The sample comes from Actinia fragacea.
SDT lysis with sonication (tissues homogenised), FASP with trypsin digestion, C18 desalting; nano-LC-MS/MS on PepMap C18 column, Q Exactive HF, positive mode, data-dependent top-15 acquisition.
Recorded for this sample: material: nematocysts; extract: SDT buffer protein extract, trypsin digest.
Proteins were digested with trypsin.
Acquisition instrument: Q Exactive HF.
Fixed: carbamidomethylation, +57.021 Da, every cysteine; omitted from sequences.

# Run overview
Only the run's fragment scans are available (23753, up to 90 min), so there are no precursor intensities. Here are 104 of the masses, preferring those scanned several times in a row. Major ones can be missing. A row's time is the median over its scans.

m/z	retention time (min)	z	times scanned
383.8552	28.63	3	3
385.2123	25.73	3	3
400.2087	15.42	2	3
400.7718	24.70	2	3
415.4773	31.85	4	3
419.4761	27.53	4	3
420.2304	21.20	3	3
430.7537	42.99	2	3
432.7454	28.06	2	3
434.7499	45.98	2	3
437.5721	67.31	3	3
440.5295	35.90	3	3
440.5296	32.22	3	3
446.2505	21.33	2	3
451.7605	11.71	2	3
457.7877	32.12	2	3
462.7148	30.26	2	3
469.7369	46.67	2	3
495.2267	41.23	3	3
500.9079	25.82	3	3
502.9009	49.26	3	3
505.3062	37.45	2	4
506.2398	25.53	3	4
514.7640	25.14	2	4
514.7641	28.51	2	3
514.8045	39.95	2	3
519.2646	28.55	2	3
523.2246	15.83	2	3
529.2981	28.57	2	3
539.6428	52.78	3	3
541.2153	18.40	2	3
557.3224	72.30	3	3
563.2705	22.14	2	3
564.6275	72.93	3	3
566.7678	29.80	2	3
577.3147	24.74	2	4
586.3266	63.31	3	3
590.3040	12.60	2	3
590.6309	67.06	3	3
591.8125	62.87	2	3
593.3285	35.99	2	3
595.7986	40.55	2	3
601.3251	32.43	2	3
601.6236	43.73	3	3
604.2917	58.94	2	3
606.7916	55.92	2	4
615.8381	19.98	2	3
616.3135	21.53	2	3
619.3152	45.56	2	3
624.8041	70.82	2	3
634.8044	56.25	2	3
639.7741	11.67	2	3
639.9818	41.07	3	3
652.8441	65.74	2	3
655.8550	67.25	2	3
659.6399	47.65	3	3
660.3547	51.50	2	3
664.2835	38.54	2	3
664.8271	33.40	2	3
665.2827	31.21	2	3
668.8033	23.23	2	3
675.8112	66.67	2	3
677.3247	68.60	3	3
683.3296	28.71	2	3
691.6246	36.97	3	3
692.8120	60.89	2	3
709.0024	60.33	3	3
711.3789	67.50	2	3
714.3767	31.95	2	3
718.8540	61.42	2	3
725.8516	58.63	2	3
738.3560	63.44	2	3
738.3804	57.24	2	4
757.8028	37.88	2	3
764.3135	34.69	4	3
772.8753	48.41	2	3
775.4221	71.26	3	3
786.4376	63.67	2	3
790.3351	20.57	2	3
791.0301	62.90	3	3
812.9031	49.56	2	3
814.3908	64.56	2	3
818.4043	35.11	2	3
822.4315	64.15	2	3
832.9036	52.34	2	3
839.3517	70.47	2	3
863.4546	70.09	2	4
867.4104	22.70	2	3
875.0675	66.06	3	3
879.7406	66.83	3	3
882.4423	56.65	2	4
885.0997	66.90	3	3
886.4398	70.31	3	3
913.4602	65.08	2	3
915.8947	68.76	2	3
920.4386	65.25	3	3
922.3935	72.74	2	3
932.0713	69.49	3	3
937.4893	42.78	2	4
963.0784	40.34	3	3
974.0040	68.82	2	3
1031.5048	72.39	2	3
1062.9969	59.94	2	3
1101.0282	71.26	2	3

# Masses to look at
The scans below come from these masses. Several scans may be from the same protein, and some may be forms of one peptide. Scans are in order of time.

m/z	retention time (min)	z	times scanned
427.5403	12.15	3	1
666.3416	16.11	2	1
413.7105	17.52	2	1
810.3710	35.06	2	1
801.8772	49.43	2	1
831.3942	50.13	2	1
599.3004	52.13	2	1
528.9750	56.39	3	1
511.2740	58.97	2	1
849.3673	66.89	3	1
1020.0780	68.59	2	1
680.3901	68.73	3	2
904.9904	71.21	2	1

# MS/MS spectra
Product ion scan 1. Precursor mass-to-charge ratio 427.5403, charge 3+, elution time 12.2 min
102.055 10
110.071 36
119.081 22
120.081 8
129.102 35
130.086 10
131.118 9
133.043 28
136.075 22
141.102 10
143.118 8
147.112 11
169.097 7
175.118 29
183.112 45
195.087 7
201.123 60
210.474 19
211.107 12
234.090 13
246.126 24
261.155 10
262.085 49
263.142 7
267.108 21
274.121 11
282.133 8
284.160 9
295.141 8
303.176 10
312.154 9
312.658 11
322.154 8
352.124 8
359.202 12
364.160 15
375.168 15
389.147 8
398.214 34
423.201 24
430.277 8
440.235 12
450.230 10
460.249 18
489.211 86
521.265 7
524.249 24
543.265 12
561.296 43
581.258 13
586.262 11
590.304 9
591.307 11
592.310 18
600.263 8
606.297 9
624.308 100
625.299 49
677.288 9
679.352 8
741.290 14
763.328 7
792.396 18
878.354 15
Interpreted peaks: none made
Best hit: none found

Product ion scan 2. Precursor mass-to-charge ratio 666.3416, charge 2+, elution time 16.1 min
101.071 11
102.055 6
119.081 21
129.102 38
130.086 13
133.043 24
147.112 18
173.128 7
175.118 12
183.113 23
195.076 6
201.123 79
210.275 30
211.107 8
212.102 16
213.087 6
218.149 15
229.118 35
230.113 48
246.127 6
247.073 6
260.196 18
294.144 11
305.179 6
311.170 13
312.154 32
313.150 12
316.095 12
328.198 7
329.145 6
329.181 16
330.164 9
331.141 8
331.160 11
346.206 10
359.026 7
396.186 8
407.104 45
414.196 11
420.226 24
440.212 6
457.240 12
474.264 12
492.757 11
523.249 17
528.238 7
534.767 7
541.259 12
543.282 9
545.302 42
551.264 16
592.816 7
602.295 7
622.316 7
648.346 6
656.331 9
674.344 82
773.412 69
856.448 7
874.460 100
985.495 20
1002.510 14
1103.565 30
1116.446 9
Interpreted peaks: 147.112 -> y1 | 218.149 -> y2 | 346.206 -> y3 | 474.264 -> y4 | 545.302 -> y5 | 674.344 -> y6 | 773.412 -> y7 | 874.460 -> y8 | 1002.510 -> y9 | 1103.565 -> y10 | 229.118 -> b2 | 330.164 -> b3 | 129.102 -> y1-18 | 130.086 -> y1-17 | 328.198 -> y3-18 | 329.181 -> y3-17 | 457.240 -> y4-17 | 656.331 -> y6-18 | 856.448 -> y8-18 | 985.495 -> y9-17 | 492.757 -> y9-18^2+ | 543.282 -> y10-18^2+ | 592.816 -> y11-18^2+ | 211.107 -> b2-18 | 312.154 -> b3-18 | 440.212 -> b4-18 | 541.259 -> b5-18 | 102.055 -> a1 | 201.123 -> a2 | 212.102 -> TQ-18 internal | 230.113 -> TQ internal | 313.150 -> TQT-18 internal | 329.145 -> EAQ internal | 331.160 -> TQT internal | 101.071 -> imm(Q)
Best hit: EVTQTVEAQQAK - very strong, 99%
Protein: Beta-parvin-like (LOC116288996, A0A6P8HGM1, Actinia tenebrosa)

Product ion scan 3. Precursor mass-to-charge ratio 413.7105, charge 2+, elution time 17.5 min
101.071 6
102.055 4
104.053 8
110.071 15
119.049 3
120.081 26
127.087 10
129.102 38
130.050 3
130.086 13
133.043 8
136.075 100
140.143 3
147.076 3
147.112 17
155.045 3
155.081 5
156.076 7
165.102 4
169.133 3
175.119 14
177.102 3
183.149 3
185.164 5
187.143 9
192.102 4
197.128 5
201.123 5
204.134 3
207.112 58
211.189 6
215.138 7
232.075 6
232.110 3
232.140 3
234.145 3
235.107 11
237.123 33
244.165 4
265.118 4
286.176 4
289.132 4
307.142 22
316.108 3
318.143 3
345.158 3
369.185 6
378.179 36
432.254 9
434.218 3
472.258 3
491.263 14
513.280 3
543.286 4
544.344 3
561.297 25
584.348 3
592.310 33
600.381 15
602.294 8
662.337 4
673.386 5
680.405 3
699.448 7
Interpreted peaks: 147.112 -> y1 | 307.142 -> y2 | 378.179 -> y3 | 491.263 -> y4 | 592.310 -> y5 | 235.107 -> b2 | 129.102 -> y1-18 | 130.086 -> y1-17 | 289.132 -> y2-18 | 369.185 -> y6-18^2+ | 318.143 -> b3-18 | 207.112 -> a2 | 187.143 -> TI-28 internal | 197.128 -> TI-18 internal | 215.138 -> TI internal | 232.075 -> AC internal | 237.123 -> YT-28 internal | 265.118 -> YT internal | 286.176 -> TIA internal | 345.158 -> IAC internal | 133.043 -> imm(C(cam)) | 136.075 -> imm(Y)
Best hit: AYTIACK - very strong, 99%
Protein: Hemicentin-1-like (LOC116303034, A0A6P8IMS7, Actinia tenebrosa)

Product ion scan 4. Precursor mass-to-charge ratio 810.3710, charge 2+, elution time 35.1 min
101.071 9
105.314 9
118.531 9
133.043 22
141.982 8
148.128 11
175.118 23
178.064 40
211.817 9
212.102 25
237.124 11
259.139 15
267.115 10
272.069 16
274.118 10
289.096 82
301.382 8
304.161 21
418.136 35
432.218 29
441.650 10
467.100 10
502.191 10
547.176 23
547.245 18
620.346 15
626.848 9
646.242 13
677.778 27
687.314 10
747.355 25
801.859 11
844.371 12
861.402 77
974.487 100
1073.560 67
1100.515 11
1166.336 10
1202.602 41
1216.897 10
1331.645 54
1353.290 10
Interpreted peaks: 175.118 -> y1 | 304.161 -> y2 | 432.218 -> y3 | 547.245 -> y4 | 747.355 -> y6 | 861.402 -> y7 | 974.487 -> y8 | 1073.560 -> y9 | 1202.602 -> y10 | 1331.645 -> y11 | 289.096 -> b2 | 418.136 -> b3 | 547.176 -> b4 | 646.242 -> b5 | 844.371 -> y7-17 | 272.069 -> b2-17 | 133.043 -> a1 | 801.859 -> prec-17^2+ | 101.071 -> imm(Q)
Best hit: CQEEVLNTVDQER - very strong, 99%
Protein: LOW QUALITY PROTEIN: uncharacterized protein LOC116306890 (LOC116306890, A0A6P8IZE3, Actinia tenebrosa)

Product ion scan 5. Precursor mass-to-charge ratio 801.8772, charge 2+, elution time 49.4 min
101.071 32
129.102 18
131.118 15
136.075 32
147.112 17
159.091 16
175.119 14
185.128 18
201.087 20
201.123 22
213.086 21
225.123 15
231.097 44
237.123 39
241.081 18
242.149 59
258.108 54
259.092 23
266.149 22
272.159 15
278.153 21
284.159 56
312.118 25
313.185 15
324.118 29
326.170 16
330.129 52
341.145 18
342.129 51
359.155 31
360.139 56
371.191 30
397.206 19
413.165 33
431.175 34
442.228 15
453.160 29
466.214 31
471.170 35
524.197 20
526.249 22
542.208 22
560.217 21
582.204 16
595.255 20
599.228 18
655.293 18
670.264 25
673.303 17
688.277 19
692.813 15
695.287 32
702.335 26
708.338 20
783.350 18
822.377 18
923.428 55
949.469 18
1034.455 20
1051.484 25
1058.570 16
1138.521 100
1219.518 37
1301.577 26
Interpreted peaks: 147.112 -> y1 | 278.153 -> y2 | 466.214 -> y4 | 595.255 -> y5 | 708.338 -> y6 | 822.377 -> y7 | 923.428 -> y8 | 1051.484 -> y9 | 526.249 -> y9^2+ | 1138.521 -> y10 | 1301.577 -> y11 | 201.123 -> b2 | 129.102 -> y1-18 | 1034.455 -> y9-17 | 692.813 -> y12-18^2+ | 284.159 -> b3-18 | 101.071 -> imm(Q) | 136.075 -> imm(Y)
Best hit: LSTYSQTNLEGMMK - very strong, 99%
Protein: Fatty acid synthase (LOC116293639, A0A6P8HWC5, Actinia tenebrosa)

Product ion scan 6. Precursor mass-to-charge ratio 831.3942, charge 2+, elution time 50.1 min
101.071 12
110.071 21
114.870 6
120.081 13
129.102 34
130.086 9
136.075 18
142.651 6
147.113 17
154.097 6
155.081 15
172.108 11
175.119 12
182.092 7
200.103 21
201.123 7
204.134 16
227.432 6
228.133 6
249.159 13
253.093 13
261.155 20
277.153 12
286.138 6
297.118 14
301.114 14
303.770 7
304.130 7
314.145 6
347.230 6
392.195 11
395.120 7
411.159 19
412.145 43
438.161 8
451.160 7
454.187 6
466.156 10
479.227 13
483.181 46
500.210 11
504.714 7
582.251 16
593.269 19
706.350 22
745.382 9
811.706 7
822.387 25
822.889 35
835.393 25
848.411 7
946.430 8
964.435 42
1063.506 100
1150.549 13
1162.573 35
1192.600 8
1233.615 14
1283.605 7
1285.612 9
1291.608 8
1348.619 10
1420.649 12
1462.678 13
Interpreted peaks: 147.113 -> y1 | 204.134 -> y2 | 261.155 -> y3 | 392.195 -> y4 | 479.227 -> y5 | 593.269 -> y6 | 706.350 -> y7 | 835.393 -> y8 | 964.435 -> y9 | 1063.506 -> y10 | 1162.573 -> y11 | 1233.615 -> y12 | 1462.678 -> y14 | 200.103 -> b2 | 314.145 -> b3 | 500.210 -> b5 | 129.102 -> y1-18 | 130.086 -> y1-17 | 946.430 -> y9-18 | 182.092 -> b2-18 | 297.118 -> b3-17 | 411.159 -> b4-18 | 412.145 -> b4-17 | 483.181 -> b5-17 | 582.251 -> b6-17 | 101.071 -> a1 | 172.108 -> a2 | 822.387 -> prec-18^2+ | 228.133 -> IN internal | 286.138 -> DAV internal | 301.114 -> AND internal | 822.889 -> prec-18^2+ M+1
Best hit: QANDAVVEEINSMGGK - very strong, 99%
Protein: Epidermal retinol dehydrogenase 2-like (LOC116297633, A0A6P8HZE5, Actinia tenebrosa)

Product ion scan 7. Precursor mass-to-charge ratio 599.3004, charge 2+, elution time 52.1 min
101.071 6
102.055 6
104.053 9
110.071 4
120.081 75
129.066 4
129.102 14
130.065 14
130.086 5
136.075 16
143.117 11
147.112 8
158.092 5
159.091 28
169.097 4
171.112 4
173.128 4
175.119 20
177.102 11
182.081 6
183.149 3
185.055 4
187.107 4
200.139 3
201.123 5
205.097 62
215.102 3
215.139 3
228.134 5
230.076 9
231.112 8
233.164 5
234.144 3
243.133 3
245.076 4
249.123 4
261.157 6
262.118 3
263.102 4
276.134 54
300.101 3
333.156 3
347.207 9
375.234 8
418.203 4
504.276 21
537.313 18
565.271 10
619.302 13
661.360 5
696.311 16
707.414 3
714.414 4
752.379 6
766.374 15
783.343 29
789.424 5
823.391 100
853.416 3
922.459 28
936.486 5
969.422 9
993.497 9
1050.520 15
Interpreted peaks: 175.119 -> y1 | 375.234 -> y3 | 504.276 -> y4 | 619.302 -> y5 | 766.374 -> y6 | 823.391 -> y7 | 922.459 -> y8 | 993.497 -> y9 | 1050.520 -> y10 | 205.097 -> b2 | 276.134 -> b3 | 158.092 -> y1-17 | 177.102 -> a2 | 101.071 -> GA-28 internal | 129.066 -> GA internal | 143.117 -> AV-28 internal | 171.112 -> AV internal | 173.128 -> SL-28 internal | 201.123 -> SL internal | 228.134 -> GAV internal | 245.076 -> DE internal | 263.102 -> FD internal | 102.055 -> imm(E) | 120.081 -> imm(F)
Best hit: FGAVGFDESLR - very strong, 99%
Protein: Epidermal retinol dehydrogenase 2-like (LOC116297633, A0A6P8HZE5, Actinia tenebrosa)

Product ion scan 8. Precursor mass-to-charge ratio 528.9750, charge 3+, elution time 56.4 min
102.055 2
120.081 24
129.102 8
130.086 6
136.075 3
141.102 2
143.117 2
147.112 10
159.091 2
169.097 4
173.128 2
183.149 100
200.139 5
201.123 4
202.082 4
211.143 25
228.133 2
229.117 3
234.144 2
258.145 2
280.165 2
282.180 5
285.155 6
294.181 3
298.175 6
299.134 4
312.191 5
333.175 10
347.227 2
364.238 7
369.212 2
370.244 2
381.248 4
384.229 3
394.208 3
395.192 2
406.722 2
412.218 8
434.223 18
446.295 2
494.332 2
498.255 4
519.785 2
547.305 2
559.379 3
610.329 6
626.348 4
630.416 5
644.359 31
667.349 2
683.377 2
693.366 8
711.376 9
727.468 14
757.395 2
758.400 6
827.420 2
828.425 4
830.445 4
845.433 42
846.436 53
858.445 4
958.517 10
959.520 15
Interpreted peaks: 147.112 -> y1 | 234.144 -> y2 | 347.227 -> y3 | 446.295 -> y4 | 559.379 -> y5 | 630.416 -> y6 | 727.468 -> y7 | 364.238 -> y7^2+ | 610.329 -> b5 | 711.376 -> b6 | 858.445 -> b7 | 129.102 -> y1-18 | 130.086 -> y1-17 | 693.366 -> b6-18 | 683.377 -> a6 | 830.445 -> a7 | 102.055 -> imm(E) | 120.081 -> imm(F)
Best hit: NRLPETFPAIVLSK - very strong, 98%
Protein: Fatty acid synthase (LOC116293639, A0A6P8HWC5, Actinia tenebrosa)

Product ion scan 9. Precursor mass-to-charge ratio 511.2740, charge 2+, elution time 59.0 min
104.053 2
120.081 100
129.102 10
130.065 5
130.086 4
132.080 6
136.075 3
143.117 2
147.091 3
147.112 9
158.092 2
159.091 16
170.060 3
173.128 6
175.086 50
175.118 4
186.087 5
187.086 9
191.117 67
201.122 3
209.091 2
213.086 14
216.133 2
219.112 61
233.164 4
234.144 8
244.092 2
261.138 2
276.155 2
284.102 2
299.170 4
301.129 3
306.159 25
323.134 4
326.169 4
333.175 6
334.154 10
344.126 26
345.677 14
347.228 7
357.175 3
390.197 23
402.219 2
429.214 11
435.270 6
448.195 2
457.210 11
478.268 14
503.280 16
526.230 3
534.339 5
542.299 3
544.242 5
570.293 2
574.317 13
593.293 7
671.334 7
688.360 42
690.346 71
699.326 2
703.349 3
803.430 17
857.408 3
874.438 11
Interpreted peaks: 147.112 -> y1 | 234.144 -> y2 | 347.228 -> y3 | 478.268 -> y4 | 593.293 -> y5 | 690.346 -> y6 | 345.677 -> y6^2+ | 803.430 -> y7 | 402.219 -> y7^2+ | 219.112 -> b2 | 129.102 -> y1-18 | 130.086 -> y1-17 | 216.133 -> y2-18 | 191.117 -> a2 | 173.128 -> LS-28 internal | 201.122 -> LS internal | 213.086 -> PD internal | 326.169 -> LPD internal | 344.126 -> PDM internal | 457.210 -> LPDM internal | 544.242 -> PDMLS internal | 104.053 -> imm(M) | 120.081 -> imm(F)
Best hit: AFLPDMLSK - very strong, 99%
Protein: Epidermal retinol dehydrogenase 2-like (LOC116297633, A0A6P8HZE5, Actinia tenebrosa)

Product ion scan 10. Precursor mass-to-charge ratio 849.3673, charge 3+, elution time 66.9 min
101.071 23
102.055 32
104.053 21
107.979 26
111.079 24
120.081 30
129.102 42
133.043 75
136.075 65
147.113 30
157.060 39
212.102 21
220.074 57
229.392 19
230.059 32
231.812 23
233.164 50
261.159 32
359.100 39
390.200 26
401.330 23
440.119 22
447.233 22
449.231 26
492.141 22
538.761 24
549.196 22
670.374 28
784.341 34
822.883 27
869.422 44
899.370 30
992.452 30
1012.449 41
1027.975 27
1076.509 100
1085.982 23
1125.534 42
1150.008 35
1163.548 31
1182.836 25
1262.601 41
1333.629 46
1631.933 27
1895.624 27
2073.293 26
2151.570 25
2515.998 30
Interpreted peaks: 147.113 -> y1 | 449.231 -> y4 | 784.341 -> y7 | 899.370 -> y8 | 1012.449 -> y9 | 1125.534 -> y10 | 1262.601 -> y11 | 1333.629 -> y12 | 869.422 -> y15^2+ | 992.452 -> y17^2+ | 1027.975 -> y18^2+ | 1150.008 -> y20^2+ | 492.141 -> b4 | 129.102 -> y1-18 | 230.059 -> b2-18 | 359.100 -> b3-18 | 133.043 -> a1 | 220.074 -> a2 | 101.071 -> imm(Q) | 102.055 -> imm(E) | 104.053 -> imm(M) | 136.075 -> imm(Y)
Best hit: CSEDADMLQYAHLLDDGYSQSK - very strong, 99%
Protein: Fatty acid synthase (LOC116293639, A0A6P8HWC5, Actinia tenebrosa)

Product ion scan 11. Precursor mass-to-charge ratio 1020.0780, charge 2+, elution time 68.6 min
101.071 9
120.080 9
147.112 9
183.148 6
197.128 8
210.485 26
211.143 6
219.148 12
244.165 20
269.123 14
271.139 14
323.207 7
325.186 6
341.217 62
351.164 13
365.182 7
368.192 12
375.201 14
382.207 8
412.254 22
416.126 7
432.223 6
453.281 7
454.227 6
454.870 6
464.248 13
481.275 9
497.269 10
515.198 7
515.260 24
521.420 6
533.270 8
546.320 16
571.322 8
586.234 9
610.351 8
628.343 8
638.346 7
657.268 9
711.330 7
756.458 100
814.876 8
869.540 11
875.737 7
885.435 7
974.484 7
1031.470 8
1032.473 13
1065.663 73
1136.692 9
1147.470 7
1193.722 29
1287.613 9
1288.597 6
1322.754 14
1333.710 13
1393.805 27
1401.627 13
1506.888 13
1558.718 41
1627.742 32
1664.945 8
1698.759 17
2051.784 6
Interpreted peaks: 147.112 -> y1 | 546.320 -> y5 | 756.458 -> y7 | 869.540 -> y8 | 1065.663 -> y10 | 1136.692 -> y11 | 1193.722 -> y12 | 1322.754 -> y13 | 1393.805 -> y14 | 1506.888 -> y15 | 1664.945 -> y17 | 375.201 -> b3 | 432.223 -> b4 | 533.270 -> b5 | 974.484 -> b10 | 515.260 -> b5-18 | 628.343 -> b6-18 | 885.435 -> b9-18 | 219.148 -> a2 | 183.148 -> IP-28 internal | 197.128 -> PV internal | 211.143 -> IP internal | 325.186 -> GAPV internal | 497.269 -> PISAQ internal | 610.351 -> PISAQL internal | 101.071 -> imm(Q) | 120.080 -> imm(F)
Best hit: FVQGTIAEGAPVIPISAQLK - very strong, 99%
Protein: protein-synthesizing GTPase (LOC116289521, A0A6P8H7D9, Actinia tenebrosa)

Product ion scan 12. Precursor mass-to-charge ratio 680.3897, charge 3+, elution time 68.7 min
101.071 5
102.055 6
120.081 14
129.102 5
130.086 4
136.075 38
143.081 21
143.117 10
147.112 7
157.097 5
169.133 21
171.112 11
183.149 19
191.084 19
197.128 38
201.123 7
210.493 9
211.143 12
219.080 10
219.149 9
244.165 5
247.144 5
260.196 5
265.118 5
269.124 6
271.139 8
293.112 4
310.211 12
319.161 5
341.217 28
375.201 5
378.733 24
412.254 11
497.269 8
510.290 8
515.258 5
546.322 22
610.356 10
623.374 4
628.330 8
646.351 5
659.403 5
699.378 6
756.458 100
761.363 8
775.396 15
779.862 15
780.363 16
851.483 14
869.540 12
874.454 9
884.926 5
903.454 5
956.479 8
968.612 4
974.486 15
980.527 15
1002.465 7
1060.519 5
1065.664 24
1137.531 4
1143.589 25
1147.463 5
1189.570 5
The same neutral mass as scan 11, at another charge and at about the same time. Recurring here: scan 11's b3, b10, y1, y5, y7, y8 and y10.
Interpreted peaks: 147.112 -> y1 | 260.196 -> y2 | 546.322 -> y5 | 659.403 -> y6 | 756.458 -> y7 | 378.733 -> y7^2+ | 869.540 -> y8 | 968.612 -> y9 | 1065.664 -> y10 | 247.144 -> b2 | 375.201 -> b3 | 646.351 -> b6 | 903.454 -> b9 | 974.486 -> b10 | 129.102 -> y1-18 | 130.086 -> y1-17 | 515.258 -> b5-18 | 699.378 -> b7-18 | 956.479 -> b10-18 | 219.149 -> a2 | 310.211 -> PVI internal | 497.269 -> PISAQ internal | 610.356 -> PISAQL internal | 101.071 -> imm(Q) | 102.055 -> imm(E) | 120.081 -> imm(F)
Best hit: FVQGTIAEGAPVIPISAQLK - very strong, 99%
Protein: protein-synthesizing GTPase (LOC116289521, A0A6P8H7D9, Actinia tenebrosa)

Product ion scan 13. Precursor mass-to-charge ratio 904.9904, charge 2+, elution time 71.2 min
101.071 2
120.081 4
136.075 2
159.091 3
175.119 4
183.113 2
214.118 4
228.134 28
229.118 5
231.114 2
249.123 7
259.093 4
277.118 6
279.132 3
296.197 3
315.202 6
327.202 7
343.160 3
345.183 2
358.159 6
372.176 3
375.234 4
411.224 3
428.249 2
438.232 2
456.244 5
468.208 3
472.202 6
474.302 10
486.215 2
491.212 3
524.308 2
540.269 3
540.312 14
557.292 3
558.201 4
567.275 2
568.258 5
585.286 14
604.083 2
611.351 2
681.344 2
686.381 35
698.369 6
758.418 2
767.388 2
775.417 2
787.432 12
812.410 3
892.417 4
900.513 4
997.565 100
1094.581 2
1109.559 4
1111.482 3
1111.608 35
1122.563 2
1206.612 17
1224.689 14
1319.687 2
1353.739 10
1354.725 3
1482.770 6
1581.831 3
Interpreted peaks: 175.119 -> y1 | 375.234 -> y3 | 474.302 -> y4 | 686.381 -> y6 | 787.432 -> y7 | 900.513 -> y8 | 997.565 -> y9 | 1111.608 -> y10 | 1224.689 -> y11 | 1353.739 -> y12 | 1482.770 -> y13 | 1581.831 -> y14 | 228.134 -> b2 | 327.202 -> b3 | 456.244 -> b4 | 585.286 -> b5 | 698.369 -> b6 | 812.410 -> b7 | 1094.581 -> y10-17 | 438.232 -> b4-18 | 567.275 -> b5-18 | 568.258 -> b5-17 | 681.344 -> b6-17 | 428.249 -> a4 | 557.292 -> a5 | 214.118 -> NV internal | 229.118 -> VE internal | 259.093 -> EE internal | 343.160 -> NVE internal | 358.159 -> VEE internal | 372.176 -> EEL internal | 472.202 -> NVEE internal | 486.215 -> EELN internal
Best hit: LNVEELNPLTPDVISR - very strong, 99%
Protein: protein-synthesizing GTPase (LOC116289521, A0A6P8H7D9, Actinia tenebrosa)
Apparently also in the isolation window: EFVDLPTSYFAPGAPAK, 2+, precursor 905.45. Ions: 277.118 -> b2 | 315.202 -> y3 | 491.212 -> b4 | 540.312 -> y6 | 611.351 -> y7 | 758.418 -> y8 | 1109.559 -> y11 | 1206.612 -> y12 | 1319.687 -> y13

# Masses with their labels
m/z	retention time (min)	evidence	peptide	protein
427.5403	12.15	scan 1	unknown	-
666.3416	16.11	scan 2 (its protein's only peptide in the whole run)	EVTQTVEAQQAK	Beta-parvin-like (A0A6P8HGM1) (rests on one peptide)
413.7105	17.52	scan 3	AYTIACK	Hemicentin-1-like (A0A6P8IMS7)
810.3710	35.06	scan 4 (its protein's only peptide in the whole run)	CQEEVLNTVDQER	LOW QUALITY PROTEIN: uncharacterized protein LOC116306890 (A0A6P8IZE3) (rests on one peptide)
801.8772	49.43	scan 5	LSTYSQTNLEGMMK	Fatty acid synthase (A0A6P8HWC5)
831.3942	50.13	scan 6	QANDAVVEEINSMGGK	Epidermal retinol dehydrogenase 2-like (A0A6P8HZE5)
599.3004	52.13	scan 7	FGAVGFDESLR	Epidermal retinol dehydrogenase 2-like (A0A6P8HZE5)
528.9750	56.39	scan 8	NRLPETFPAIVLSK	Fatty acid synthase (A0A6P8HWC5)
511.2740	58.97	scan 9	AFLPDMLSK	Epidermal retinol dehydrogenase 2-like (A0A6P8HZE5)
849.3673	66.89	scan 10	CSEDADMLQYAHLLDDGYSQSK	Fatty acid synthase (A0A6P8HWC5)
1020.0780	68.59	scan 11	FVQGTIAEGAPVIPISAQLK	protein-synthesizing GTPase (A0A6P8H7D9)
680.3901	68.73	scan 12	FVQGTIAEGAPVIPISAQLK	protein-synthesizing GTPase (A0A6P8H7D9)
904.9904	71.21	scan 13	LNVEELNPLTPDVISR	protein-synthesizing GTPase (A0A6P8H7D9)

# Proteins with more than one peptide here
- Scans 5, 8 and 10: 3 peptides of Fatty acid synthase (LOC116293639, A0A6P8HWC5, Actinia tenebrosa). These scans cover residues 117-130, 817-838 and 993-1006 of its 1289 residues.
- Scans 6, 7 and 9: 3 peptides of Epidermal retinol dehydrogenase 2-like (LOC116297633, A0A6P8HZE5, Actinia tenebrosa). These scans cover residues 72-87, 155-163 and 191-201 of its 305 residues.
- Scans 11, 12 and 13: 2 peptides of protein-synthesizing GTPase (LOC116289521, A0A6P8H7D9, Actinia tenebrosa). These scans cover residues 25-40 and 212-231 of its 471 residues.